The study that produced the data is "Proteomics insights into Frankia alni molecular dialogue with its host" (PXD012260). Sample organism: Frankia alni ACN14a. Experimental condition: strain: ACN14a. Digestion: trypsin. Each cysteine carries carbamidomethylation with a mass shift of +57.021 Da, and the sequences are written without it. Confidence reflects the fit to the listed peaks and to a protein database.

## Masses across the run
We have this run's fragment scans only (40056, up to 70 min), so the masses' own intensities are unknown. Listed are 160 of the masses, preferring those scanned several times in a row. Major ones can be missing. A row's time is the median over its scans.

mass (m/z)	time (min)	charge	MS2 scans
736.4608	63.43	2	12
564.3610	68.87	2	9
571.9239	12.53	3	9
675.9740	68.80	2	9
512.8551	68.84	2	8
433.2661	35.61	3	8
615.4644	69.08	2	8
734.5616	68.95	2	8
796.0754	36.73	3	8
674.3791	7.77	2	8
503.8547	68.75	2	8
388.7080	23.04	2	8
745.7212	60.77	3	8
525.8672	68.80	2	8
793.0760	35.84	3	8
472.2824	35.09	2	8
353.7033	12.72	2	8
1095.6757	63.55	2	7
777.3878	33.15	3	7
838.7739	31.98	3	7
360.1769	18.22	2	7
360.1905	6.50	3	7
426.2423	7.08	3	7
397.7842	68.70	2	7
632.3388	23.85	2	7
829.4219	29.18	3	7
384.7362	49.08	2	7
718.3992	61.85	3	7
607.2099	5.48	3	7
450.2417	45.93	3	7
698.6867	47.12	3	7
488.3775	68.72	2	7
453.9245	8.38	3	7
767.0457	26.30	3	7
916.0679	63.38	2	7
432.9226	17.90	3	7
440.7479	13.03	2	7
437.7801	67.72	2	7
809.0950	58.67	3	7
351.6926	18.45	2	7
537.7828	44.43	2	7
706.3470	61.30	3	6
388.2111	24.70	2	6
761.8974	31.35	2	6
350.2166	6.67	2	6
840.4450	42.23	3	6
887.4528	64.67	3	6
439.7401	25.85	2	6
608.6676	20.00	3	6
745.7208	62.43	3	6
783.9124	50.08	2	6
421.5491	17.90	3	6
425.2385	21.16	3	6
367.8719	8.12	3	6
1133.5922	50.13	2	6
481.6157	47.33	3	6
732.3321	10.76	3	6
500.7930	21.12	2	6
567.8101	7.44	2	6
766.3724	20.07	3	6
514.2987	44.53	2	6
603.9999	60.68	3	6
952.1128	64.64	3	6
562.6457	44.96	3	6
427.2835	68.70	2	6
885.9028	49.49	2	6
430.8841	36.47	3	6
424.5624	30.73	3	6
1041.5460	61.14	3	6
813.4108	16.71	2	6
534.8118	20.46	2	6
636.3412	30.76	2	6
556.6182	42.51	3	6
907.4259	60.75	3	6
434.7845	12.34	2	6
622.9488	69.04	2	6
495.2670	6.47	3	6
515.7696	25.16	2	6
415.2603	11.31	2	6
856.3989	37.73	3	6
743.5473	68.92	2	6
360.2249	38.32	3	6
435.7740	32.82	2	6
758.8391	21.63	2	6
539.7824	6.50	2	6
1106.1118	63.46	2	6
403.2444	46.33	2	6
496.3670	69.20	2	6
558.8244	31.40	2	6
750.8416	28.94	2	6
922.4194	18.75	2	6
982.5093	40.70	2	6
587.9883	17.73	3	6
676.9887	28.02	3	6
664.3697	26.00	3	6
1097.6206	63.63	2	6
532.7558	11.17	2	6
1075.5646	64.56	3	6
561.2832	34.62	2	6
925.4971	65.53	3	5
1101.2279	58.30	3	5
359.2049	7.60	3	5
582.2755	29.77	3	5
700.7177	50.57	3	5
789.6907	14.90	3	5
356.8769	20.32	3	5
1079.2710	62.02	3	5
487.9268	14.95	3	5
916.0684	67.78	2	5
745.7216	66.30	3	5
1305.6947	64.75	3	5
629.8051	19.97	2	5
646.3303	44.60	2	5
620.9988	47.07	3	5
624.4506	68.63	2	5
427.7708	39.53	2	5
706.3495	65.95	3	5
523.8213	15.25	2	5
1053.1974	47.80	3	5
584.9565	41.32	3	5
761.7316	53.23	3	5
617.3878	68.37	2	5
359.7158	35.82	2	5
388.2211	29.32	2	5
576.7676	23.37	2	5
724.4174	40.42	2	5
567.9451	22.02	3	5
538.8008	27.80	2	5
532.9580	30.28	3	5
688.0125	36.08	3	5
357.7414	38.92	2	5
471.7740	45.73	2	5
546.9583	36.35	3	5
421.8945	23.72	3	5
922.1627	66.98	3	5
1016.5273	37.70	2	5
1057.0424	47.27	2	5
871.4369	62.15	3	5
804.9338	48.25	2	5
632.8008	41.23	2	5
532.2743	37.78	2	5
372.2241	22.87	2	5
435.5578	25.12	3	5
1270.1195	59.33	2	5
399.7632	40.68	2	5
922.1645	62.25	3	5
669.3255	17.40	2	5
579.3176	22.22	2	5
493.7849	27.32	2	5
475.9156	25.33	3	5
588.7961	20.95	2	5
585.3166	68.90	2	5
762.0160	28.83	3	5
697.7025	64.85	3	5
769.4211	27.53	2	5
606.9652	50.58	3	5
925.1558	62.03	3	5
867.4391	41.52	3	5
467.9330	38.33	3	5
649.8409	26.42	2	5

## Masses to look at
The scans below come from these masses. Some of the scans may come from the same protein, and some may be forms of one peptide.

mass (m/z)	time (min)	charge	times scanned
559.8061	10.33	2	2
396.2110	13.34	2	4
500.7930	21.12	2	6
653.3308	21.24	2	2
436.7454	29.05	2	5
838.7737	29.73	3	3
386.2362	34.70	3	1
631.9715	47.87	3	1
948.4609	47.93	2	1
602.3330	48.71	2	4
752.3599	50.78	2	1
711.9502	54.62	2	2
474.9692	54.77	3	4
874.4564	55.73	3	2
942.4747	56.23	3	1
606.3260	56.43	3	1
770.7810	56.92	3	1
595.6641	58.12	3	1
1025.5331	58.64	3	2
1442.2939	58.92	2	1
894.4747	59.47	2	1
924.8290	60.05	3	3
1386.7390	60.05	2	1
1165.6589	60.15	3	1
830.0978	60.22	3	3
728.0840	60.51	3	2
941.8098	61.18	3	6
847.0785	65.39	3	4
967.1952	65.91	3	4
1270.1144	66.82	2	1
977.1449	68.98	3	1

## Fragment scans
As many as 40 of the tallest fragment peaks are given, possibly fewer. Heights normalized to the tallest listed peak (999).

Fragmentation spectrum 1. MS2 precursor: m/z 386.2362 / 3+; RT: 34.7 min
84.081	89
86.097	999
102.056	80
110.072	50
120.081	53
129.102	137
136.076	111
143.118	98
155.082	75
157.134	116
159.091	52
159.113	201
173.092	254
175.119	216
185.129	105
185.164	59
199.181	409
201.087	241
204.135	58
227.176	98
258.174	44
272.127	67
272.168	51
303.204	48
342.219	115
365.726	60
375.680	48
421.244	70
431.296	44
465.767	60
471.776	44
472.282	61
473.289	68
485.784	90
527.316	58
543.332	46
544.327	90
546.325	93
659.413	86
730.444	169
Peaks accounted for: 204.14 -> y2 +GK, 303.20 -> y3 +V, 431.30 -> y4 +K, 546.33 -> y5 +D, 659.41 -> y6 +L, 730.44 -> y7 +A, 365.73 -> y7++, 465.77 -> y9++ +AE, 227.18 -> b2 +LI, 129.10 -> y1-H2O, 421.24 -> y8-H2O++, 199.18 -> a2, 157.13 -> internal IA-CO, 173.09 -> internal AE-CO, 185.13 -> internal IA, 201.09 -> internal AE, 272.13 -> internal AEA, 84.08 -> K-NH3 immonium, 86.10 -> L/I immonium, 102.06 -> E immonium
Candidate peptides:
1. LIAEALDKVGK (confident, 99%)
Protein: Chaperonin GroEL 4 (groEL4, Q0RB64) (or a close relative)

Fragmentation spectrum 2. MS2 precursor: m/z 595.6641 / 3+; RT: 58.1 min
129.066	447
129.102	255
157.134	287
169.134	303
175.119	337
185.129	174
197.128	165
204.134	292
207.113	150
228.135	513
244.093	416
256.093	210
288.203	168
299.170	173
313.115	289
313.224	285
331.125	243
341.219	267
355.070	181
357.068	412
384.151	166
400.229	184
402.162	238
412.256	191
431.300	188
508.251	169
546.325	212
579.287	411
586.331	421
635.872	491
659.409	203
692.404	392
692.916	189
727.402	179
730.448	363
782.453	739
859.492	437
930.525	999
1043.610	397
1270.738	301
Relative to scan 1, this peptide measures about 628.28 Da heavier. Shared peaks include scan 1's y2, y4, y5, y6 and y7.
Peaks accounted for: 204.13 -> y2 +GK, 431.30 -> y4 +KV, 546.33 -> y5 +D, 659.41 -> y6 +L, 730.45 -> y7 +A, 859.49 -> y8 +E, 930.53 -> y9 +A, 1043.61 -> y10 +I, 1270.74 -> y13 +GGL, 635.87 -> y13++, 129.07 -> b2 +AG, 244.09 -> b3 +D, 331.13 -> b4 +S, 402.16 -> b5 +A, 129.10 -> y1-H2O, 313.12 -> b4-H2O, 384.15 -> b5-H2O, 157.13 -> internal AI-CO, 185.13 -> internal AI, 228.14 -> internal IGG, 299.17 -> internal AIGG, 341.22 -> internal IGGL
Candidate peptides:
1. AGDSAIGGLIAEALDKVGK (confident, 99%)
Protein: Chaperonin GroEL 4 (groEL4, Q0RB64) (or a close relative)

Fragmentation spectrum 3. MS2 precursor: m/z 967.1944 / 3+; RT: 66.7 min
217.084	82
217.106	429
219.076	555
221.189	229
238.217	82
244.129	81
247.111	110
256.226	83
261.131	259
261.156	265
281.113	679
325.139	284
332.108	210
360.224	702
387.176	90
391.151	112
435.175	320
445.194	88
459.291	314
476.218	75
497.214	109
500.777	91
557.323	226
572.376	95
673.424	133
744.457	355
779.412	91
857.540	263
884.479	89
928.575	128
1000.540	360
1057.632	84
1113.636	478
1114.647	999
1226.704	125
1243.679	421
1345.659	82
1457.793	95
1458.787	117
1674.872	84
Peaks accounted for: 261.16 -> y2 +NK, 360.22 -> y3 +V, 459.29 -> y4 +V, 572.38 -> y5 +L, 673.42 -> y6 +T, 744.46 -> y7 +A, 857.54 -> y8 +L, 928.58 -> y9 +A, 1057.63 -> y10 +E, 1114.65 -> y11 +G, 1243.68 -> y12 +E, 1457.79 -> y14 +DV, 247.11 -> b2 +VM[Oxidation], 476.22 -> b4 +QT, 1000.54 -> b9, 500.78 -> b9++, 1113.64 -> b10 +I, 557.32 -> b10++, 1226.70 -> b11 +I, 779.41 -> b14++ +SED, 244.13 -> y2-NH3, 884.48 -> b16-H2O++, 217.08 -> internal SE, 332.11 -> internal SED, 445.19 -> internal ISED, 1458.79 -> y14 M+1
Candidate peptides:
1. VM[Oxidation]QTSKPLVIISEDVEGEALATLVVNK (confident, 99%)
Protein: Chaperonin GroEL 4 (groEL4, Q0RB64) (or a close relative)

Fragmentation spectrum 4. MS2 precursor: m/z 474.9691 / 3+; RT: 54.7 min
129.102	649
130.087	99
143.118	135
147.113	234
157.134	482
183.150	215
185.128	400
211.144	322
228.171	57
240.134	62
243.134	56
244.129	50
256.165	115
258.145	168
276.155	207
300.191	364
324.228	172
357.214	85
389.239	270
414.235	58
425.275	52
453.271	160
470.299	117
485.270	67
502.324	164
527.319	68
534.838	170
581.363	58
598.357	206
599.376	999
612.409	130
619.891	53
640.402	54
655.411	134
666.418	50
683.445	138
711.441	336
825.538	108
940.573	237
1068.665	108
Peaks accounted for: 147.11 -> y1 +K, 276.16 -> y2 +E, 389.24 -> y3 +L, 502.32 -> y4 +L, 599.38 -> y5 +P, 300.19 -> y5++, 825.54 -> y7 +LL, 940.57 -> y8 +D, 1068.67 -> y9 +K, 534.84 -> y9++, 619.89 -> y11++ +AV, 655.41 -> y12++ +A, 185.13 -> b2 +IA, 256.17 -> b3 +A, 598.36 -> b6 +VKD, 711.44 -> b7 +L, 129.10 -> y1-H2O, 130.09 -> y1-NH3, 258.15 -> y2-H2O, 581.36 -> y5-H2O, 157.13 -> a2, 228.17 -> a3, 683.45 -> a7, 183.15 -> internal LP-CO, 211.14 -> internal LP, 243.13 -> internal LE, 244.13 -> internal KD, 324.23 -> internal LLP, 357.21 -> internal KDL, 414.24 -> internal AVKD, 453.27 -> internal PLLE, 470.30 -> internal KDLL
Candidate peptides:
1. IAAVKDLLPLLEK (confident, 99%)
Protein: Chaperonin GroEL 4 (groEL4, Q0RB64) (or a close relative)

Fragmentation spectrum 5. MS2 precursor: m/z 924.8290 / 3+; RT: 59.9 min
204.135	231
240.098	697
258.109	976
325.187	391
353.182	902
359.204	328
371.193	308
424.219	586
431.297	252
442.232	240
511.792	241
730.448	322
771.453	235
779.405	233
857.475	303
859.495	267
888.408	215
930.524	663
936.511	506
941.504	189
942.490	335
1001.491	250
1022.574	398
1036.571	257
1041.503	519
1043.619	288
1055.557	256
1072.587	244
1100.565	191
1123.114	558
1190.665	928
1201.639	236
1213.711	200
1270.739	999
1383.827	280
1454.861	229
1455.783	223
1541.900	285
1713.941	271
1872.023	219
Against scan 2, this peptide measures about 987.49 Da heavier. Shared peaks include that scan's y2, y4, y7, y8, y9, y10 and y13.
Peaks accounted for: 204.14 -> y2 +GK, 431.30 -> y4 +KV, 730.45 -> y7 +ALD, 859.50 -> y8 +E, 930.52 -> y9 +A, 1043.62 -> y10 +I, 1213.71 -> y12 +GL, 1270.74 -> y13 +G, 1383.83 -> y14 +I, 1454.86 -> y15 +A, 1541.90 -> y16 +S, 771.45 -> y16++, 1713.94 -> y18 +GD, 857.48 -> y18++, 1872.02 -> y20 +SA, 936.51 -> y20++, 1036.57 -> y22++ +SI, 1201.64 -> y26++, 258.11 -> b2 +EQ, 371.19 -> b3 +I, 442.23 -> b4 +A, 240.10 -> b2-H2O, 353.18 -> b3-H2O, 424.22 -> b4-H2O
Candidate peptides:
1. EQIASTASISAGDSAIGGLIAEALDKVGK (confident, 99%)
Protein: Chaperonin GroEL 4 (groEL4, Q0RB64) (or a close relative)

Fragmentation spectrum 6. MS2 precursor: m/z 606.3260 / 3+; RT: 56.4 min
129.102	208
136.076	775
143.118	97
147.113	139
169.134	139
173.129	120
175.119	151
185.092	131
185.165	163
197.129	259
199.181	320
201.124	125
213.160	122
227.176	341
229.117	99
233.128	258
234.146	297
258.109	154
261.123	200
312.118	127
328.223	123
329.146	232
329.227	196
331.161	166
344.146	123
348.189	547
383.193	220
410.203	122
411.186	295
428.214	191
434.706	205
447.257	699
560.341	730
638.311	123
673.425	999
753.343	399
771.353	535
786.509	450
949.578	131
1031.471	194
Peaks accounted for: 147.11 -> y1 +K, 234.15 -> y2 +S, 348.19 -> y3 +N, 447.26 -> y4 +V, 560.34 -> y5 +I, 673.43 -> y6 +L, 786.51 -> y7 +I, 949.58 -> y8 +Y, 258.11 -> b2 +QE, 329.15 -> b3 +A, 428.21 -> b4 +V, 771.35 -> b7 +LDD, 1031.47 -> b9 +PY, 129.10 -> y1-H2O, 331.16 -> y3-NH3, 312.12 -> b3-NH3, 410.20 -> b4-H2O, 411.19 -> b4-NH3, 638.31 -> b6-H2O, 753.34 -> b7-H2O, 185.17 -> internal VL-CO, 199.18 -> internal IL-CO, 201.12 -> internal LD-CO, 213.16 -> internal VL, 227.18 -> internal IL, 229.12 -> internal LD, 233.13 -> internal PY-CO, 261.12 -> internal PY, 344.15 -> internal LDD, 136.08 -> Y immonium
Candidate peptides:
1. QEAVLDDPYILIVNSK (confident, 99%)
Protein: Chaperonin GroEL 4 (groEL4, Q0RB64) (or a close relative)

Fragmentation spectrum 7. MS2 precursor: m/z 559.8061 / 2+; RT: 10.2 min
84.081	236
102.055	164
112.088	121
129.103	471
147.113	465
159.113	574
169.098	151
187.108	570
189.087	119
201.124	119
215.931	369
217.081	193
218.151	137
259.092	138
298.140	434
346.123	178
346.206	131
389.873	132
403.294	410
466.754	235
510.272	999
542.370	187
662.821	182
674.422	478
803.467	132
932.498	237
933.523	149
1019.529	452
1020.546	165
Peaks accounted for: 147.11 -> y1 +K, 218.15 -> y2 +A, 346.21 -> y3 +Q, 674.42 -> y6 +LSK, 803.47 -> y7 +E, 932.50 -> y8 +E, 466.75 -> y8++, 1019.53 -> y9 +S, 510.27 -> y9++, 187.11 -> b2 +VS, 129.10 -> y1-H2O, 201.12 -> y2-NH3, 169.10 -> b2-H2O, 298.14 -> b3-H2O, 159.11 -> a2, 189.09 -> internal SE-CO, 217.08 -> internal SE, 259.09 -> internal EE, 346.12 -> internal SEE, 84.08 -> K-NH3 immonium, 102.06 -> E immonium
Candidate peptides:
1. VSEELSKQAK (confident, 99%)
Protein: Chaperonin GroEL 4 (groEL4, Q0RB64) (or a close relative)

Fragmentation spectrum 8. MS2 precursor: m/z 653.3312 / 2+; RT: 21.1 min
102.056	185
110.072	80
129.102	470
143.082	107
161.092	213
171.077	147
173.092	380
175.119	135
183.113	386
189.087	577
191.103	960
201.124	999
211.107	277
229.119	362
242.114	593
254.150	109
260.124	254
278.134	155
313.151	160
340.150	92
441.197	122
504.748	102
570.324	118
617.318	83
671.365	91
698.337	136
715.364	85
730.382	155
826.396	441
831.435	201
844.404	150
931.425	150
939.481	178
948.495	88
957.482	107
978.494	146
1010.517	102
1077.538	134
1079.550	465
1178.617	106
Peaks accounted for: 191.10 -> y2 +TA, 278.13 -> y3 +S, 948.50 -> y9, 1077.54 -> y10 +E, 229.12 -> b2 +EV, 844.40 -> b7, 957.48 -> b8 +I, 173.09 -> y2-H2O, 260.12 -> y3-H2O, 211.11 -> b2-H2O, 340.15 -> b3-H2O, 441.20 -> b4-H2O, 698.34 -> b6-H2O, 826.40 -> b7-H2O, 939.48 -> b8-H2O, 1010.52 -> b9-H2O, 102.06 -> a1, 201.12 -> a2, 161.09 -> internal ST-CO, 171.08 -> internal ST-H2O, 189.09 -> internal ST
Candidate peptides:
1. EVETKEQIASTA (confident, 99%)
Protein: Chaperonin GroEL 4 (groEL4, Q0RB64) (or a close relative)

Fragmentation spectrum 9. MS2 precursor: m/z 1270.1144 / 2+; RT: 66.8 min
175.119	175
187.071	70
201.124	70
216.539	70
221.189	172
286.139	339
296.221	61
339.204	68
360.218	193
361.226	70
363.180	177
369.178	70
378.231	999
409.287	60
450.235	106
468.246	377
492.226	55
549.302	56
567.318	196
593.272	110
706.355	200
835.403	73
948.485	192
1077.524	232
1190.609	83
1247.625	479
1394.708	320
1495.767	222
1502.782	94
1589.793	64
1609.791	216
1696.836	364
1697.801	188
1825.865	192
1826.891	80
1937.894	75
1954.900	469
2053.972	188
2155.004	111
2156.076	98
Peaks accounted for: 175.12 -> y1 +R, 363.18 -> y3 +GM, 492.23 -> y4 +E, 593.27 -> y5 +T, 706.36 -> y6 +L, 835.40 -> y7 +E, 948.49 -> y8 +L, 1077.52 -> y9 +E, 1190.61 -> y10 +L, 1247.63 -> y11 +G, 1394.71 -> y12 +F, 1495.77 -> y13 +T, 1609.79 -> y14 +N, 1696.84 -> y15 +S, 1825.87 -> y16 +E, 1954.90 -> y17 +E, 2053.97 -> y18 +V, 2155.00 -> y19 +T, 187.07 -> b2 +EG, 286.14 -> b3 +V, 1937.89 -> y17-NH3, 468.25 -> b5-H2O, 567.32 -> b6-H2O, 201.12 -> internal VT
Candidate peptides:
1. EGVVTVEESNTFGLELELTEGMR (confident, 99%)
Protein: Chaperonin GroEL 4 (groEL4, Q0RB64) (or a close relative)

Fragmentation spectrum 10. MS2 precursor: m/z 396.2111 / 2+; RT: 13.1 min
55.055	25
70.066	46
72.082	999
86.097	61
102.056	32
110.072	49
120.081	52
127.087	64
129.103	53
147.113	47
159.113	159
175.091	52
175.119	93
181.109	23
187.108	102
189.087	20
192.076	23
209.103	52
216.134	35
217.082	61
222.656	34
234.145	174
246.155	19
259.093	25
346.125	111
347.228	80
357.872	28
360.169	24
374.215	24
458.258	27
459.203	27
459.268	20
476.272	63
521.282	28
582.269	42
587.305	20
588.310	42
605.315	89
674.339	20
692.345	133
Compared with scan 7, this peptide measures about 327.19 Da lighter. Shared peaks include that scan's b2 and y1. Shifted by that mass: that scan's y6 to 347.23 (y3 here), y7 to 476.27 (y4 here), y8 to 605.32 (y5 here), y9 to 692.35 (y6 here).
Peaks accounted for: 147.11 -> y1 +K, 234.15 -> y2 +S, 347.23 -> y3 +L, 476.27 -> y4 +E, 605.32 -> y5 +E, 692.35 -> y6 +S, 187.11 -> b2 +VS, 129.10 -> y1-H2O, 216.13 -> y2-H2O, 458.26 -> y4-H2O, 587.31 -> y5-H2O, 674.34 -> y6-H2O, 159.11 -> a2, 189.09 -> internal SE-CO, 217.08 -> internal SE, 259.09 -> internal EE, 346.13 -> internal SEE, 72.08 -> V immonium, 86.10 -> L/I immonium, 102.06 -> E immonium
Candidate peptides:
1. VSEELSK (confident, 99%)
Protein: Chaperonin GroEL 4 (groEL4, Q0RB64) (or a close relative)

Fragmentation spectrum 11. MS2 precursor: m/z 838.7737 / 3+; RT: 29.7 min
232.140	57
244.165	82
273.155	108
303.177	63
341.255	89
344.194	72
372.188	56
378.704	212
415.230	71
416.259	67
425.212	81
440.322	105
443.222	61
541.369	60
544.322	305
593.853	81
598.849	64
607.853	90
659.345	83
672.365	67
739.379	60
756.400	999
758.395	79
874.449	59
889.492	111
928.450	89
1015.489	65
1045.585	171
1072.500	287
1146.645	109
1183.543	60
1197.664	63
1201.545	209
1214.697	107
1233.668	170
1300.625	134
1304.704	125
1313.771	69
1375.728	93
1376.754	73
Peaks accounted for: 232.14 -> y2 +GR, 303.18 -> y3 +A, 416.26 -> y4 +I, 544.32 -> y5 +Q, 659.35 -> y6 +D, 756.40 -> y7 +P, 378.70 -> y7++, 928.45 -> y9 +GD, 1015.49 -> y10 +S, 1072.50 -> y11 +G, 1201.55 -> y12 +E, 1300.63 -> y13 +V, 341.26 -> b3 +KIV, 440.32 -> b4 +V, 541.37 -> b5 +T, 1214.70 -> b11, 607.85 -> b11++, 1313.77 -> b12 +V, 739.38 -> y7-NH3, 1183.54 -> y12-H2O, 1197.66 -> b11-NH3, 598.85 -> b11-H2O++
Candidate peptides:
1. KIVVTKDETTVVEGSGDPDQIAGR (confident, 99%)
Protein: Chaperonin GroEL 4 (groEL4, Q0RB64) (or a close relative)
Probable second peptide in the scan: GSGVAASTGVTTTTVAAPK/2 at m/z 838.45, with 244.17 -> y2, 372.19 -> b5, 443.22 -> b6, 1045.59 -> y11, 1233.67 -> y13, 1304.70 -> y14

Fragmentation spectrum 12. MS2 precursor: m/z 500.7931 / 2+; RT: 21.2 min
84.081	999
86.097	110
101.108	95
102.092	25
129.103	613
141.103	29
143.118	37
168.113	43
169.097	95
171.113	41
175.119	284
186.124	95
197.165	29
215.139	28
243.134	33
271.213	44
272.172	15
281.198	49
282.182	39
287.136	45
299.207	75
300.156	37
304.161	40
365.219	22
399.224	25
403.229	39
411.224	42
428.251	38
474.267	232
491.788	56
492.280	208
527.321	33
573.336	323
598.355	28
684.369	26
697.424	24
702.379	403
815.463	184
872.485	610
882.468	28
Peaks accounted for: 175.12 -> y1 +R, 304.16 -> y2 +E, 403.23 -> y3 +V, 474.27 -> y4 +A, 573.34 -> y5 +V, 702.38 -> y6 +E, 815.46 -> y7 +I, 872.49 -> y8 +G, 186.12 -> b2 +KG, 299.21 -> b3 +I, 428.25 -> b4 +E, 527.32 -> b5 +V, 598.36 -> b6 +A, 697.42 -> b7 +V, 287.14 -> y2-NH3, 684.37 -> y6-H2O, 168.11 -> b2-H2O, 169.10 -> b2-NH3, 281.20 -> b3-H2O, 282.18 -> b3-NH3, 411.22 -> b4-NH3, 101.11 -> a1, 271.21 -> a3, 491.79 -> prec-H2O++, 492.28 -> prec-NH3++, 143.12 -> internal GI-CO, 171.11 -> internal GI, 215.14 -> internal IE-CO, 243.13 -> internal IE, 300.16 -> internal GIE, 399.22 -> internal GIEV, 84.08 -> K-NH3 immonium, 86.10 -> L/I immonium
Candidate peptides:
1. KGIEVAVER (confident, 99%)
Protein: Chaperonin GroEL 4 (groEL4, Q0RB64) (or a close relative)

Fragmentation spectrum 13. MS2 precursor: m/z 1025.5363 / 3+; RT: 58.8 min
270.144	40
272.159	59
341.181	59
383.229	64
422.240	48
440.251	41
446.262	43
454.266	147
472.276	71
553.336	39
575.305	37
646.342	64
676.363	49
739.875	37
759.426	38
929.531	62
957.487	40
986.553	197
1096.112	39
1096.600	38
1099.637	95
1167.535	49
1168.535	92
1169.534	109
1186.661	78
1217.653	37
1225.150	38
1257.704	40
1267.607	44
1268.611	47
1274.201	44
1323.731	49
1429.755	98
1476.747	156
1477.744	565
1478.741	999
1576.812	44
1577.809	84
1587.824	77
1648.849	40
Peaks accounted for: 446.26 -> y4, 575.31 -> y5 +E, 646.34 -> y6 +A, 759.43 -> y7 +I, 929.53 -> y9 +GL, 986.55 -> y10 +G, 1099.64 -> y11 +I, 1257.70 -> y13 +SA, 1429.76 -> y15 +GD, 1587.82 -> y17 +SA, 957.49 -> b8
Candidate peptides:
1. EVETKEQIASTASISAGDSAIGGLIAEALDK (probable, 90%)
Protein: Chaperonin GroEL 4 (groEL4, Q0RB64) (or a close relative)
Probable second peptide in the scan: SISLAVPLVSSAMDTVTEAR/2 at m/z 1024.04, with 472.28 -> b5, 676.36 -> y6, 1167.54 -> y11, 1476.75 -> y14

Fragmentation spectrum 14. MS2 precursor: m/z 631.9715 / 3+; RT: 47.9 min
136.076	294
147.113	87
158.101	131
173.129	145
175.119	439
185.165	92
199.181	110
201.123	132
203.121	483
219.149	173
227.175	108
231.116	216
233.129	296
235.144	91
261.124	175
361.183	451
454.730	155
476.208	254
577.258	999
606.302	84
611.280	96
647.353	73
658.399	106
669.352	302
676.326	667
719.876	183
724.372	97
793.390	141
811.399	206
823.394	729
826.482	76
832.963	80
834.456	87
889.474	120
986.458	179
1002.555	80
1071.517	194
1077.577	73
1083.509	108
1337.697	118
Peaks accounted for: 175.12 -> y1 +R, 361.18 -> y3 +AD, 476.21 -> y4 +D, 577.26 -> y5 +T, 676.33 -> y6 +V, 823.39 -> y7 +F, 986.46 -> y8 +Y, 1083.51 -> y9 +P, 611.28 -> b5, 724.37 -> b6 +I, 811.40 -> b7 +S, 454.73 -> b8++ +P, 1071.52 -> b9 +Y, 793.39 -> b7-H2O, 173.13 -> internal IS-CO, 201.12 -> internal IS, 233.13 -> internal PY-CO, 261.12 -> internal PY, 136.08 -> Y immonium
Candidate peptides:
1. FDKGYISPYFVTDADR (confident, 99%)
Protein: Chaperonin GroEL 4 (groEL4, Q0RB64) (or a close relative)

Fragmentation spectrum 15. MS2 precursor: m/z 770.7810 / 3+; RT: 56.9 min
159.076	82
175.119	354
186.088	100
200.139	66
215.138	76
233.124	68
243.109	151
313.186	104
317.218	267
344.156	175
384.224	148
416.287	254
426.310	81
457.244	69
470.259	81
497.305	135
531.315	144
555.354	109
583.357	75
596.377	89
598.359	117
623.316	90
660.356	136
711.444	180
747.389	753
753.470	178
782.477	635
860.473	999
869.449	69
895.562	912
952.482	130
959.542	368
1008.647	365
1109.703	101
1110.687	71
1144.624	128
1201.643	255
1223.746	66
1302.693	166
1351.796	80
Peaks accounted for: 317.22 -> y3 +GLK, 416.29 -> y4 +V, 531.32 -> y5 +D, 660.36 -> y6 +E, 747.39 -> y7 +S, 860.47 -> y8 +I, 959.54 -> y9 +V, 1144.62 -> y11 +GQ, 1201.64 -> y12 +G, 1302.69 -> y13 +T, 200.14 -> b2 +KA, 426.31 -> b4 +IL, 598.36 -> b6 +GD, 711.44 -> b7 +I, 782.48 -> b8 +A, 895.56 -> b9 +I, 1008.65 -> b10 +L, 1109.70 -> b11 +T, 555.35 -> b11++, 1223.75 -> b13 +GG, 1351.80 -> b14 +Q, 159.08 -> internal TG, 186.09 -> internal GQ, 215.14 -> internal LT, 243.11 -> internal GGQ, 344.16 -> internal TGGQ
Candidate peptides:
1. KAILGDIAILTGGQVISEDVGLK (confident, 99%)
Protein: Chaperonin GroEL 4 (groEL4, Q0RB64) (or a close relative)

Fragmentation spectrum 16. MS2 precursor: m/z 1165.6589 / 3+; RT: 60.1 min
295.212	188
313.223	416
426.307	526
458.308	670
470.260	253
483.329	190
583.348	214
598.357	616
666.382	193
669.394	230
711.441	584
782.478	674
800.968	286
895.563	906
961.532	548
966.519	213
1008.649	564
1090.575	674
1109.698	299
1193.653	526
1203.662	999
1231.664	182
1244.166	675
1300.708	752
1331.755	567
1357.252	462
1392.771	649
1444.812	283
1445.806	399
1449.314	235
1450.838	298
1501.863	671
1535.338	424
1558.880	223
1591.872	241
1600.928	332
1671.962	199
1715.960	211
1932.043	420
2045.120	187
Compared with scan 15, this peptide measures about 1184.63 Da heavier. Shared peaks include scan 15's b4, b6, b7, b8, b9, b10 and b11. Moved by the same mass: scan 15's y3 to 1501.86 (y14 here), y4 to 1600.93 (y15 here), y5 to 1715.96 (y16 here), y7 to 1932.04 (y18 here), y8 to 2045.12 (y19 here).
Peaks accounted for: 458.31 -> y4, 961.53 -> y9, 1090.58 -> y10 +E, 1203.66 -> y11 +L, 1331.76 -> y12 +K, 666.38 -> y12++, 1501.86 -> y14 +GL, 1600.93 -> y15 +V, 800.97 -> y15++, 1715.96 -> y16 +D, 1932.04 -> y18 +SE, 966.52 -> y18++, 2045.12 -> y19 +I, 1193.65 -> y23++, 1244.17 -> y24++ +T, 1300.71 -> y25++ +L, 1357.25 -> y26++ +I, 1392.77 -> y27++ +A, 1449.31 -> y28++ +I, 1535.34 -> y30++ +GD, 1591.87 -> y31++ +L, 313.22 -> b3 +KAI, 426.31 -> b4 +L, 483.33 -> b5 +G, 598.36 -> b6 +D, 711.44 -> b7 +I, 782.48 -> b8 +A, 895.56 -> b9 +I, 1008.65 -> b10 +L, 1109.70 -> b11 +T, 669.39 -> y6-NH3, 295.21 -> b3-H2O
Candidate peptides:
1. KAILGDIAILTGGQVISEDVGLKLESTSLDLLGR (confident, 99%)
Protein: Chaperonin GroEL 4 (groEL4, Q0RB64) (or a close relative)

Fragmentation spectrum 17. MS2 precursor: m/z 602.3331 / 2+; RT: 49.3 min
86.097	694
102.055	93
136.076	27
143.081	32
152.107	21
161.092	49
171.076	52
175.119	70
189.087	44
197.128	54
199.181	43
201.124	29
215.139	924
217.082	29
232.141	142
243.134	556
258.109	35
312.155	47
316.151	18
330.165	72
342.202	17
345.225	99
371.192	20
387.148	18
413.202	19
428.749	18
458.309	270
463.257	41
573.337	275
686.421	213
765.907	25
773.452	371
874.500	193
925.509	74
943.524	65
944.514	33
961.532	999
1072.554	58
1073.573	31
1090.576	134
Compared with scan 16, this peptide measures about 2291.30 Da lighter. Recurring here: scan 16's y4, y9 and y10.
Peaks accounted for: 175.12 -> y1 +R, 232.14 -> y2 +G, 345.23 -> y3 +L, 458.31 -> y4 +L, 573.34 -> y5 +D, 686.42 -> y6 +L, 773.45 -> y7 +S, 874.50 -> y8 +T, 961.53 -> y9 +S, 1090.58 -> y10 +E, 243.13 -> b2 +LE, 330.17 -> b3 +S, 428.75 -> y8-H2O++, 943.52 -> y9-H2O, 944.51 -> y9-NH3, 312.16 -> b3-H2O, 413.20 -> b4-H2O, 215.14 -> a2, 161.09 -> internal ST-CO, 171.08 -> internal ST-H2O, 189.09 -> internal ST, 201.12 -> internal SL, 217.08 -> internal ES, 316.15 -> internal SLD, 342.20 -> internal LDL, 86.10 -> L/I immonium, 102.06 -> E immonium
Candidate peptides:
1. LESTSLDLLGR (confident, 99%)
Protein: Chaperonin GroEL 4 (groEL4, Q0RB64) (or a close relative)

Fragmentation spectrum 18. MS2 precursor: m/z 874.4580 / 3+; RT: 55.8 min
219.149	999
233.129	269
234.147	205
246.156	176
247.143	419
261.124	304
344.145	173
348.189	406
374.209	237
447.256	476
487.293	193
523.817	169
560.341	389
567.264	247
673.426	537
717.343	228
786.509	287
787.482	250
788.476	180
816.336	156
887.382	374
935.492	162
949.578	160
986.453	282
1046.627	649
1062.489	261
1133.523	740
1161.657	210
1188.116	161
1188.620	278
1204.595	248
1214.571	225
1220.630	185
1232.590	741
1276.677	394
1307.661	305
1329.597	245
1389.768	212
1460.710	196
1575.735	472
Relative to scan 6, the neutral mass is about 804.40 Da heavier. Recurring here: that scan's y2, y4, y5, y6, y7 and y8. Shifted by that mass: that scan's b2 to 1062.49 (b9 here), b3 to 1133.52 (b10 here), b4 to 1232.59 (b11 here), b7 to 1575.74 (b14 here).
Peaks accounted for: 234.15 -> y2 +SK, 447.26 -> y4 +VN, 560.34 -> y5 +I, 673.43 -> y6 +L, 786.51 -> y7 +I, 949.58 -> y8 +Y, 1046.63 -> y9 +P, 523.82 -> y9++, 1161.66 -> y10 +D, 1276.68 -> y11 +D, 1389.77 -> y12 +L, 1188.12 -> y21++, 247.14 -> b2 +FV, 348.19 -> b3 +T, 1062.49 -> b9, 1133.52 -> b10 +A, 567.26 -> b10++, 1232.59 -> b11 +V, 1460.71 -> b13 +LD, 1575.74 -> b14 +D, 1214.57 -> b11-H2O, 219.15 -> a2, 1204.60 -> a11, 233.13 -> internal PY-CO, 261.12 -> internal PY, 344.15 -> internal LDD, 374.21 -> internal PYI, 487.29 -> internal PYIL, 1188.62 -> y21++ M+1
Candidate peptides:
1. FVTDADRQEAVLDDPYILIVNSK (confident, 99%)
Protein: Chaperonin GroEL 4 (groEL4, Q0RB64) (or a close relative)

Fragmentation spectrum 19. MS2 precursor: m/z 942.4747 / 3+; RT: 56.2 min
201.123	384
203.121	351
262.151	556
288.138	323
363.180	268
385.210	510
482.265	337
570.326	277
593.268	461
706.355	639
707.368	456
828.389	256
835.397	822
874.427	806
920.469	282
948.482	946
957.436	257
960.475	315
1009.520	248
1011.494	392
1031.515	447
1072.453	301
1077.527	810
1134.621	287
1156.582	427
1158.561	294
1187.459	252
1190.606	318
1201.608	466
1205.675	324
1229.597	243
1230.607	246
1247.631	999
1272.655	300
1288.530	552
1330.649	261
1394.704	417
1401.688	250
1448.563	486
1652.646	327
Peaks accounted for: 363.18 -> y3 +GMR, 593.27 -> y5 +TE, 706.36 -> y6 +L, 835.40 -> y7 +E, 948.48 -> y8 +L, 1077.53 -> y9 +E, 1190.61 -> y10 +L, 1247.63 -> y11 +G, 1394.70 -> y12 +F, 570.33 -> b6, 288.14 -> y5-H2O++, 1230.61 -> y11-NH3, 201.12 -> internal VT, 385.21 -> internal EGVV
Candidate peptides:
1. VGKEGVVTVEESNTFGLELELTEGMR as its M+2 isotope (likely, 80%)
2. VGKEGVVTVEESN[Deamidated]TFGLELELTEGMR as its M+1 isotope (unlikely, 10%)
Either deamidation, or the instrument picked a heavier isotope.
Protein: Chaperonin GroEL 4 (groEL4, Q0RB64) (or a close relative)

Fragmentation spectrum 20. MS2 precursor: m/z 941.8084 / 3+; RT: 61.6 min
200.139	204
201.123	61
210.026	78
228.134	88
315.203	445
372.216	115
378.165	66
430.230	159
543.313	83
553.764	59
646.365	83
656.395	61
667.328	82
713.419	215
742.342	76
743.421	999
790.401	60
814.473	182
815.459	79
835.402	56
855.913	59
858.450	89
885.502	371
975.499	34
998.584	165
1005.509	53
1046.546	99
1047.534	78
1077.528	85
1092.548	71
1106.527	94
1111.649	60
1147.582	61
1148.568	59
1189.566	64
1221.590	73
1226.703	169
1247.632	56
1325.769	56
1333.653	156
Peaks accounted for: 646.37 -> y6, 743.42 -> y7 +P, 372.22 -> y7++, 858.45 -> y8 +D, 1005.51 -> y9 +F, 1092.55 -> y10 +S, 1221.59 -> y11 +E, 1189.57 -> b12
Candidate peptides:
1. SATTDLEATLEGLLSVESFDPPAGFVR as its M+1 isotope (probable, 90%)
Protein: Acetate--CoA ligase (acs, Q0RDF8)

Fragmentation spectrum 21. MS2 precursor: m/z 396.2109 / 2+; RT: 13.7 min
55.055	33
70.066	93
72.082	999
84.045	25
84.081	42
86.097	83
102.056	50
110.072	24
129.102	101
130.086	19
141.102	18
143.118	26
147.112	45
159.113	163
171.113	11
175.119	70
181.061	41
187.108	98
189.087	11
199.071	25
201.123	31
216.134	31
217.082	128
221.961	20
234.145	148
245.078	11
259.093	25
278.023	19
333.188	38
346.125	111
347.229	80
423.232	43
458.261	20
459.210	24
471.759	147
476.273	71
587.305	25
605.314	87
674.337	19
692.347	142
The same precursor as scan 10. The peaks in common include that scan's b2, y1, y2, y3, y4, y5 and y6.
Peaks accounted for: 147.11 -> y1 +K, 234.15 -> y2 +S, 347.23 -> y3 +L, 476.27 -> y4 +E, 605.31 -> y5 +E, 692.35 -> y6 +S, 187.11 -> b2 +VS, 129.10 -> y1-H2O, 130.09 -> y1-NH3, 216.13 -> y2-H2O, 458.26 -> y4-H2O, 587.31 -> y5-H2O, 674.34 -> y6-H2O, 159.11 -> a2, 189.09 -> internal SE-CO, 199.07 -> internal SE-H2O, 201.12 -> internal LS, 217.08 -> internal SE, 259.09 -> internal EE, 346.13 -> internal SEE, 459.21 -> internal SEEL, 72.08 -> V immonium, 84.05 -> E-H2O immonium, 84.08 -> K-NH3 immonium, 86.10 -> L/I immonium, 102.06 -> E immonium
Candidate peptides:
1. VSEELSK (confident, 99%)
Protein: Chaperonin GroEL 4 (groEL4, Q0RB64) (or a close relative)

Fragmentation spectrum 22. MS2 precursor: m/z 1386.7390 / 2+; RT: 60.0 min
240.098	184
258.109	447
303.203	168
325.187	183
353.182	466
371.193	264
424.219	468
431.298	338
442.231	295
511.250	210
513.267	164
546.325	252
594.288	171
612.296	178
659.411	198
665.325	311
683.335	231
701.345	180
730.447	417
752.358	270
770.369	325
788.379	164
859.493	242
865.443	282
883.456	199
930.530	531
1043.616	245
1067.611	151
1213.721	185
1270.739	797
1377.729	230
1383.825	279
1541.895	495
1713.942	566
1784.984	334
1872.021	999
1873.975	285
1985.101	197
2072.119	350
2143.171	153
Same neutral mass as scan 5, in a different charge state and at about the same time. Recurring here: that scan's y9, y10, y12, y13, y14, y16, y18 and y20.
Peaks accounted for: 303.20 -> y3 +VGK, 431.30 -> y4 +K, 546.33 -> y5 +D, 659.41 -> y6 +L, 730.45 -> y7 +A, 859.49 -> y8 +E, 930.53 -> y9 +A, 1043.62 -> y10 +I, 1213.72 -> y12 +GL, 1270.74 -> y13 +G, 1383.83 -> y14 +I, 1541.90 -> y16 +SA, 1713.94 -> y18 +GD, 1784.98 -> y19 +A, 1872.02 -> y20 +S, 1985.10 -> y21 +I, 2072.12 -> y22 +S, 2143.17 -> y23 +A, 258.11 -> b2 +EQ, 371.19 -> b3 +I, 442.23 -> b4 +A, 701.35 -> b7 +STA, 788.38 -> b8 +S, 240.10 -> b2-H2O, 353.18 -> b3-H2O, 424.22 -> b4-H2O, 511.25 -> b5-H2O, 612.30 -> b6-H2O, 683.34 -> b7-H2O, 770.37 -> b8-H2O, 883.46 -> b9-H2O, 1377.73 -> prec-H2O++
Candidate peptides:
1. EQIASTASISAGDSAIGGLIAEALDKVGK (confident, 99%)
Protein: Chaperonin GroEL 4 (groEL4, Q0RB64) (or a close relative)

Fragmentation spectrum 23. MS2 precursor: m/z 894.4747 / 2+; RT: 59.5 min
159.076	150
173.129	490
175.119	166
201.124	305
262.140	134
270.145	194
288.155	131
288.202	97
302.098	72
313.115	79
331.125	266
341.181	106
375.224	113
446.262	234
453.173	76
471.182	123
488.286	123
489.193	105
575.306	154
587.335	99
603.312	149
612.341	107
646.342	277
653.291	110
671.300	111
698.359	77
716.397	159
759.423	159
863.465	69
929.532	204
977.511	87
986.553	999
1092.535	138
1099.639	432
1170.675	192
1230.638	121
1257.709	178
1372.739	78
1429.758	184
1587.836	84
Against scan 13, this peptide measures about 1286.65 Da lighter. Shared peaks include that scan's y6, y7, y9, y10, y11, y13, y15 and y17.
Peaks accounted for: 262.14 -> y2 +DK, 375.22 -> y3 +L, 446.26 -> y4 +A, 575.31 -> y5 +E, 646.34 -> y6 +A, 759.42 -> y7 +I, 929.53 -> y9 +GL, 986.55 -> y10 +G, 1099.64 -> y11 +I, 1170.68 -> y12 +A, 1257.71 -> y13 +S, 1372.74 -> y14 +D, 1429.76 -> y15 +G, 1587.84 -> y17 +SA, 201.12 -> b2 +SI, 288.16 -> b3 +S, 270.15 -> b3-H2O, 341.18 -> b4-H2O, 671.30 -> b8-H2O, 173.13 -> a2, 159.08 -> internal SA, 331.13 -> internal SAGD
Candidate peptides:
1. SISAGDSAIGGLIAEALDK (confident, 99%)
Protein: Chaperonin GroEL 4 (groEL4, Q0RB64) (or a close relative)

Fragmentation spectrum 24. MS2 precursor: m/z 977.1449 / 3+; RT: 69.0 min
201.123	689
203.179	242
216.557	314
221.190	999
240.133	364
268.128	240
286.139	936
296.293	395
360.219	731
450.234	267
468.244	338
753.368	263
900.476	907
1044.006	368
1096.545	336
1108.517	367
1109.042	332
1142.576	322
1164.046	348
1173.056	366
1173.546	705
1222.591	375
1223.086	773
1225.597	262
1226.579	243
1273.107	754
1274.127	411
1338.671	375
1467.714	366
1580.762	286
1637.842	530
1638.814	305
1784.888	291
Against scan 9, this peptide measures about 390.20 Da heavier. Recurring here: that scan's b3. Shifted by that mass: scan 9's y3 to 753.37 (y6 here), y6 to 1096.55 (y9 here), y7 to 1225.60 (y10 here), y8 to 1338.67 (y11 here), y9 to 1467.71 (y12 here).
Peaks accounted for: 753.37 -> y6, 1096.55 -> y9 +LTE, 1225.60 -> y10 +E, 1338.67 -> y11 +L, 1467.71 -> y12 +E, 1637.84 -> y14 +GL, 1784.89 -> y15 +F, 1044.01 -> y18++ +SNT, 1108.52 -> y19++ +E, 1173.06 -> y20++ +E, 1222.59 -> y21++ +V, 1273.11 -> y22++ +T, 286.14 -> b3 +EGV, 1164.05 -> y20-H2O++, 268.13 -> b3-H2O, 468.24 -> b5-H2O, 201.12 -> internal VT, 1223.09 -> y21++ M+1
Candidate peptides:
1. EGVVTVEESNTFGLELELTEGMRFDK (confident, 99%)
Protein: Chaperonin GroEL 4 (groEL4, Q0RB64) (or a close relative)

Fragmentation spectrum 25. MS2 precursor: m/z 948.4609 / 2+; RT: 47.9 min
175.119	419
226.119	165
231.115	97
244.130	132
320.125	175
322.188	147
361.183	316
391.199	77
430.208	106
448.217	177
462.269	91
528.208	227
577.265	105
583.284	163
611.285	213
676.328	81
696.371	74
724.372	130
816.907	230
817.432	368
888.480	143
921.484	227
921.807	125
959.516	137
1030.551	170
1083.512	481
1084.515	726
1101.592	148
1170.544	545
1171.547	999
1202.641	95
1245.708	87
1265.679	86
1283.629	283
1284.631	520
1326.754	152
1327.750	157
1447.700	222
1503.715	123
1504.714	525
Peaks accounted for: 175.12 -> y1 +R, 361.18 -> y3 +AD, 577.27 -> y5 +TD, 676.33 -> y6 +V, 1083.51 -> y9 +PYF, 1170.54 -> y10 +S, 1283.63 -> y11 +I, 1503.72 -> y13 +GY, 391.20 -> b3 +FDK, 448.22 -> b4 +G, 611.29 -> b5 +Y, 724.37 -> b6 +I, 430.21 -> b4-H2O, 696.37 -> a6, 462.27 -> internal KGYI, 1084.52 -> y9 M+1, 1171.55 -> y10 M+1, 1284.63 -> y11 M+1, 1504.71 -> y13 M+1
Candidate peptides:
1. FDKGYISPYFVTDADR as its M+2 isotope (confident, 99%)
Protein: Chaperonin GroEL 4 (groEL4, Q0RB64) (or a close relative)

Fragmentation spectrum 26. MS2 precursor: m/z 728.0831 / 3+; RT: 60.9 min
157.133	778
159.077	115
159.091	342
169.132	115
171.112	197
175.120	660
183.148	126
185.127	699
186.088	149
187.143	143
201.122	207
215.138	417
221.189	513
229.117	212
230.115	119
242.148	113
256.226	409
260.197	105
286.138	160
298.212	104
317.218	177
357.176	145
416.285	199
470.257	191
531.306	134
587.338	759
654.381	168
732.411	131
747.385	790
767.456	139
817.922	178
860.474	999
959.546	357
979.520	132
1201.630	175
Relative to scan 15, the neutral mass is about 128.09 Da lighter. The peaks in common include scan 15's y3, y4, y5, y7, y8, y9 and y12. Shifted by that mass: that scan's b4 to 298.21 (b3 here), b6 to 470.26 (b5 here), b8 to 654.38 (b7 here), b9 to 767.46 (b8 here).
Peaks accounted for: 260.20 -> y2 +LK, 317.22 -> y3 +G, 416.29 -> y4 +V, 531.31 -> y5 +D, 747.39 -> y7 +SE, 860.47 -> y8 +I, 959.55 -> y9 +V, 1201.63 -> y12 +GGQ, 185.13 -> b2 +AI, 298.21 -> b3 +L, 470.26 -> b5 +GD, 654.38 -> b7 +IA, 767.46 -> b8 +I, 157.13 -> a2, 159.08 -> internal TG, 171.11 -> internal LG, 186.09 -> internal GQ, 187.14 -> internal LT-CO, 201.12 -> internal IS, 215.14 -> internal LT, 229.12 -> internal DI, 286.14 -> internal LGD, 357.18 -> internal GDIA
Candidate peptides:
1. AILGDIAILTGGQVISEDVGLK (confident, 99%)
Protein: Chaperonin GroEL 4 (groEL4, Q0RB64) (or a close relative)

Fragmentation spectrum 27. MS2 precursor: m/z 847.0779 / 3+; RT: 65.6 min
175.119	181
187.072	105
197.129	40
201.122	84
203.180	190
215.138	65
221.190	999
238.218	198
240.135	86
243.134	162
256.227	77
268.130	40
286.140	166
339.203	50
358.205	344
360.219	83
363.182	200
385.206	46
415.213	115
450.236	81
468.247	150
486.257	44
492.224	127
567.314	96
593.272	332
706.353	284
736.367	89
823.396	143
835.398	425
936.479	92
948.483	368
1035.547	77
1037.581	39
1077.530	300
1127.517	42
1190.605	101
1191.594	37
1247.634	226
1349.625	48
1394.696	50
The same neutral mass as scan 9, at another charge. Recurring here: that scan's y5, y6, y7, y8, y9, y10, y11 and y12.
Peaks accounted for: 175.12 -> y1 +R, 363.18 -> y3 +GM, 492.22 -> y4 +E, 593.27 -> y5 +T, 706.35 -> y6 +L, 835.40 -> y7 +E, 948.48 -> y8 +L, 1077.53 -> y9 +E, 1190.61 -> y10 +L, 1247.63 -> y11 +G, 1394.70 -> y12 +F, 187.07 -> b2 +EG, 286.14 -> b3 +V, 385.21 -> b4 +V, 486.26 -> b5 +T, 1349.63 -> b13, 268.13 -> b3-H2O, 468.25 -> b5-H2O, 567.31 -> b6-H2O, 1127.52 -> b11-H2O, 197.13 -> internal LT-H2O, 201.12 -> internal VT, 215.14 -> internal LT, 243.13 -> internal LE
Candidate peptides:
1. EGVVTVEESNTFGLELELTEGMR (confident, 99%)
Protein: Chaperonin GroEL 4 (groEL4, Q0RB64) (or a close relative)

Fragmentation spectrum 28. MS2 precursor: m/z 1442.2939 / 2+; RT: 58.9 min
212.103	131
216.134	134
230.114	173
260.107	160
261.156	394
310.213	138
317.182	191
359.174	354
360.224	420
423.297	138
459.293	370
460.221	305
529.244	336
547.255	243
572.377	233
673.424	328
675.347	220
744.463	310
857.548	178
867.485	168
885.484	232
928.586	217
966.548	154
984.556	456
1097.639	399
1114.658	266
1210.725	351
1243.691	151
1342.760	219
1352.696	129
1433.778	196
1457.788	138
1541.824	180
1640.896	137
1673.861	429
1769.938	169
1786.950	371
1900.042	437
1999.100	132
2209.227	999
Compared with scan 3, the neutral mass is about 15.99 Da lighter. Recurring here: scan 3's y5, y6, y7, y8, y9, y11, y12 and y14. Moved by the same mass: that scan's b4 to 460.22, b9 to 984.56, b10 to 1097.64, b11 to 1210.73.
Peaks accounted for: 261.16 -> y2 +NK, 360.22 -> y3 +V, 459.29 -> y4 +V, 572.38 -> y5 +L, 673.42 -> y6 +T, 744.46 -> y7 +A, 857.55 -> y8 +L, 928.59 -> y9 +A, 1114.66 -> y11 +GE, 1243.69 -> y12 +E, 1342.76 -> y13 +V, 1457.79 -> y14 +D, 1673.86 -> y16 +SE, 1786.95 -> y17 +I, 1900.04 -> y18 +I, 1999.10 -> y19 +V, 2209.23 -> y21 +PL, 359.17 -> b3 +VMQ, 460.22 -> b4 +T, 547.26 -> b5 +S, 675.35 -> b6 +K, 885.48 -> b8 +PL, 984.56 -> b9 +V, 1097.64 -> b10 +I, 1210.73 -> b11 +I, 1541.82 -> b14 +SED, 1640.90 -> b15 +V, 1769.94 -> b16 +E, 529.24 -> b5-H2O, 867.49 -> b8-H2O, 966.55 -> b9-H2O, 1433.78 -> prec-NH3++, 212.10 -> internal QT-H2O, 216.13 -> internal SK, 230.11 -> internal QT, 260.11 -> internal MQ, 310.21 -> internal PLV, 317.18 -> internal TSK, 423.30 -> internal PLVI
Candidate peptides:
1. VMQTSKPLVIISEDVEGEALATLVVNK (confident, 99%)
Protein: Chaperonin GroEL 4 (groEL4, Q0RB64) (or a close relative)

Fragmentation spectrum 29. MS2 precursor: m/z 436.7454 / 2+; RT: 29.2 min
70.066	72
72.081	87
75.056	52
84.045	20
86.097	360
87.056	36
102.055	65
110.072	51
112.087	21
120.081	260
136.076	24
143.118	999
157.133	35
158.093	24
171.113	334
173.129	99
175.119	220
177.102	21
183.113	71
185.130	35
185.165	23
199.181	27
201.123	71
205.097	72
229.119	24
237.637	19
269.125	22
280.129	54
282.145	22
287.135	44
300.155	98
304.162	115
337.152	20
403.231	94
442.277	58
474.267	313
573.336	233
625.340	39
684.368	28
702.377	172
Relative to scan 12, this peptide measures about 128.10 Da lighter. The peaks in common include scan 12's y1, y2, y3, y4, y5 and y6. Shifted by that mass: scan 12's b3 to 171.11 (b2 here), b4 to 300.16 (b3 here).
Peaks accounted for: 175.12 -> y1 +R, 304.16 -> y2 +E, 403.23 -> y3 +V, 474.27 -> y4 +A, 237.64 -> y4++, 573.34 -> y5 +V, 702.38 -> y6 +E, 171.11 -> b2 +GI, 300.16 -> b3 +E, 158.09 -> y1-NH3, 287.14 -> y2-NH3, 684.37 -> y6-H2O, 282.15 -> b3-H2O, 143.12 -> a2, 201.12 -> internal EV-CO, 229.12 -> internal EV, 72.08 -> V immonium, 84.05 -> E-H2O immonium, 86.10 -> L/I immonium, 102.06 -> E immonium, 112.09 -> R-NH3 immonium
Candidate peptides:
1. GIEVAVER (confident, 99%)
Protein: Chaperonin GroEL 4 (groEL4, Q0RB64) (or a close relative)

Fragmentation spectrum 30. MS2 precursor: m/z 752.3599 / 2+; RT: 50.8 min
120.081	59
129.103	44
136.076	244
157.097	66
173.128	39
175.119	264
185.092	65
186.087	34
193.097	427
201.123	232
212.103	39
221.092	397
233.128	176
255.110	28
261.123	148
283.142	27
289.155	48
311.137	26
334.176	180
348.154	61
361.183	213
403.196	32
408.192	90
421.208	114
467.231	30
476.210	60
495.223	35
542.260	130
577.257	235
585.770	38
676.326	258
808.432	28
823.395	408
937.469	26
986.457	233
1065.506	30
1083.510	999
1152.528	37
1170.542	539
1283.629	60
Compared with scan 14, this peptide measures about 390.19 Da lighter. Recurring here: scan 14's y1, y3, y4, y5, y6, y7, y8 and y9. Shifted by that mass: that scan's b5 to 221.09 (b2 here), b6 to 334.18 (b3 here), b7 to 421.21 (b4 here).
Peaks accounted for: 175.12 -> y1 +R, 361.18 -> y3 +AD, 476.21 -> y4 +D, 577.26 -> y5 +T, 676.33 -> y6 +V, 823.40 -> y7 +F, 986.46 -> y8 +Y, 1083.51 -> y9 +P, 542.26 -> y9++, 1170.54 -> y10 +S, 585.77 -> y10++, 1283.63 -> y11 +I, 221.09 -> b2 +GY, 334.18 -> b3 +I, 421.21 -> b4 +S, 1065.51 -> y9-H2O, 1152.53 -> y10-H2O, 403.20 -> b4-H2O, 193.10 -> a2, 157.10 -> internal SP-CO, 173.13 -> internal IS-CO, 185.09 -> internal SP, 201.12 -> internal IS, 233.13 -> internal PY-CO, 261.12 -> internal PY, 283.14 -> internal YF-CO, 311.14 -> internal YF, 348.15 -> internal SPY, 408.19 -> internal PYF, 495.22 -> internal SPYF, 120.08 -> F immonium, 136.08 -> Y immonium
Candidate peptides:
1. GYISPYFVTDADR (confident, 99%)
Protein: Chaperonin GroEL 4 (groEL4, Q0RB64) (or a close relative)

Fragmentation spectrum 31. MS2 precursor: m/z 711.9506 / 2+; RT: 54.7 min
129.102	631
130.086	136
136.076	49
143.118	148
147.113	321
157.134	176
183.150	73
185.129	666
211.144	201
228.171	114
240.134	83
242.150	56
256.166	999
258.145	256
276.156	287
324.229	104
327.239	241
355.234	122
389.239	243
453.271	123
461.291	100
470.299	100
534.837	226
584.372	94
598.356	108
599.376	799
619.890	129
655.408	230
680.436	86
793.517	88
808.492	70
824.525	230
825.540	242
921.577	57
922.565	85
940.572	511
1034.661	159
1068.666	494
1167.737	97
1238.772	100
Same neutral mass as scan 4, in a different charge state and at about the same time. Shared peaks include that scan's y3, y5, y7, y8, y9, y9++, y11++ and y12++.
Peaks accounted for: 147.11 -> y1 +K, 276.16 -> y2 +E, 389.24 -> y3 +L, 599.38 -> y5 +PL, 825.54 -> y7 +LL, 940.57 -> y8 +D, 1068.67 -> y9 +K, 534.84 -> y9++, 1167.74 -> y10 +V, 584.37 -> y10++, 1238.77 -> y11 +A, 619.89 -> y11++, 655.41 -> y12++ +A, 185.13 -> b2 +IA, 256.17 -> b3 +A, 355.23 -> b4 +V, 598.36 -> b6 +KD, 824.53 -> b8 +LL, 921.58 -> b9 +P, 461.29 -> b9++, 1034.66 -> b10 +L, 129.10 -> y1-H2O, 130.09 -> y1-NH3, 258.15 -> y2-H2O, 922.57 -> y8-H2O, 157.13 -> a2, 228.17 -> a3, 327.24 -> a4, 183.15 -> internal LP-CO, 211.14 -> internal LP, 242.15 -> internal AAV, 324.23 -> internal LLP, 453.27 -> internal PLLE, 470.30 -> internal KDLL
Candidate peptides:
1. IAAVKDLLPLLEK (confident, 99%)
Protein: Chaperonin GroEL 4 (groEL4, Q0RB64) (or a close relative)

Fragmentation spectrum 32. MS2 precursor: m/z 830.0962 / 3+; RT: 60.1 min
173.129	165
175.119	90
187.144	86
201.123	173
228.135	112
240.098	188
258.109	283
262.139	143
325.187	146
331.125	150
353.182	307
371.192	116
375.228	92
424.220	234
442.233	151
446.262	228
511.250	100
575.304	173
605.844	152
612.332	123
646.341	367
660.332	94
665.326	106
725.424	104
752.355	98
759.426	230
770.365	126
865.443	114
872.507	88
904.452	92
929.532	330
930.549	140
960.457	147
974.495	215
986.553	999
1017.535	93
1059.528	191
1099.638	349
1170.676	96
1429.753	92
Against scan 22, the neutral mass is about 284.20 Da lighter. Shared peaks include scan 22's b2, b3 and b4. Shifted by that mass: that scan's y7 to 446.26 (y4 here), y8 to 575.30 (y5 here), y9 to 646.34 (y6 here), y10 to 759.43 (y7 here), y12 to 929.53 (y9 here).
Peaks accounted for: 262.14 -> y2 +DK, 375.23 -> y3 +L, 446.26 -> y4 +A, 575.30 -> y5 +E, 646.34 -> y6 +A, 759.43 -> y7 +I, 872.51 -> y8 +L, 929.53 -> y9 +G, 986.55 -> y10 +G, 1099.64 -> y11 +I, 1170.68 -> y12 +A, 1429.75 -> y15 +GDS, 258.11 -> b2 +EQ, 371.19 -> b3 +I, 442.23 -> b4 +A, 1059.53 -> b11, 240.10 -> b2-H2O, 353.18 -> b3-H2O, 424.22 -> b4-H2O, 511.25 -> b5-H2O, 770.37 -> b8-H2O, 173.13 -> internal SI-CO, 201.12 -> internal SI, 228.14 -> internal IGG, 331.13 -> internal SAGD
Candidate peptides:
1. EQIASTASISAGDSAIGGLIAEALDK (confident, 99%)
Protein: Chaperonin GroEL 4 (groEL4, Q0RB64) (or a close relative)

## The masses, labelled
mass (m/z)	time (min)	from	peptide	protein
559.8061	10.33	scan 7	VSEELSKQAK	groEL4 (or a close relative)
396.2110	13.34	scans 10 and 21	VSEELSK	groEL4 (or a close relative)
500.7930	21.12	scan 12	KGIEVAVER	groEL4 (or a close relative)
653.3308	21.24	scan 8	EVETKEQIASTA	groEL4 (or a close relative)
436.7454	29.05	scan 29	GIEVAVER	groEL4 (or a close relative)
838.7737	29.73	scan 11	KIVVTKDETTVVEGSGDPDQIAGR	groEL4 (or a close relative)
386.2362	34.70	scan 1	LIAEALDKVGK	groEL4 (or a close relative)
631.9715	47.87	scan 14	FDKGYISPYFVTDADR	groEL4 (or a close relative)
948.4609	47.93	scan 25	FDKGYISPYFVTDADR as its M+2 isotope	groEL4 (or a close relative)
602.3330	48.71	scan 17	LESTSLDLLGR	groEL4 (or a close relative)
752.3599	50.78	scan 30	GYISPYFVTDADR	groEL4 (or a close relative)
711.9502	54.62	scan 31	IAAVKDLLPLLEK	groEL4 (or a close relative)
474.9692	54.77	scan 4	IAAVKDLLPLLEK	groEL4 (or a close relative)
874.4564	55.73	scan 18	FVTDADRQEAVLDDPYILIVNSK	groEL4 (or a close relative)
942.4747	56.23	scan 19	VGKEGVVTVEESNTFGLELELTEGMR as its M+2 isotope (uncertain)	groEL4 (or a close relative)
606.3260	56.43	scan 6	QEAVLDDPYILIVNSK	groEL4 (or a close relative)
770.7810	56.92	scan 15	KAILGDIAILTGGQVISEDVGLK	groEL4 (or a close relative)
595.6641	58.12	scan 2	AGDSAIGGLIAEALDKVGK	groEL4 (or a close relative)
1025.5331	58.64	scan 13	EVETKEQIASTASISAGDSAIGGLIAEALDK	groEL4 (or a close relative)
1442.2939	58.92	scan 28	VMQTSKPLVIISEDVEGEALATLVVNK	groEL4 (or a close relative)
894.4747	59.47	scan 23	SISAGDSAIGGLIAEALDK	groEL4 (or a close relative)
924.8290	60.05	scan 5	EQIASTASISAGDSAIGGLIAEALDKVGK	groEL4 (or a close relative)
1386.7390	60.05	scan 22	EQIASTASISAGDSAIGGLIAEALDKVGK	groEL4 (or a close relative)
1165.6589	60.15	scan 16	KAILGDIAILTGGQVISEDVGLKLESTSLDLLGR	groEL4 (or a close relative)
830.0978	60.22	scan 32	EQIASTASISAGDSAIGGLIAEALDK	groEL4 (or a close relative)
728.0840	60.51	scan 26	AILGDIAILTGGQVISEDVGLK	groEL4 (or a close relative)
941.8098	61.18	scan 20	SATTDLEATLEGLLSVESFDPPAGFVR as its M+1 isotope	acs
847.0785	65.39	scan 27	EGVVTVEESNTFGLELELTEGMR	groEL4 (or a close relative)
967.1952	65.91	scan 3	VM[Oxidation]QTSKPLVIISEDVEGEALATLVVNK	groEL4 (or a close relative)
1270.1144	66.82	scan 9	EGVVTVEESNTFGLELELTEGMR	groEL4 (or a close relative)
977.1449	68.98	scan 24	EGVVTVEESNTFGLELELTEGMRFDK	groEL4 (or a close relative)

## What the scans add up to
- Scans 1, 2, 3, 4, 5, 6, 7, 8, 9, 10, 11, 12, 13, 14, 15, 16, 17, 18, 19, 21, 22, 23, 24, 25, 26, 27, 28, 29, 30, 31 and 32: 25 peptides of Chaperonin GroEL 4 (groEL4, Q0RB64). These scans cover residues 117-264, 284-317 and 320-343 of its 540 residues. Each could also come from a close relative.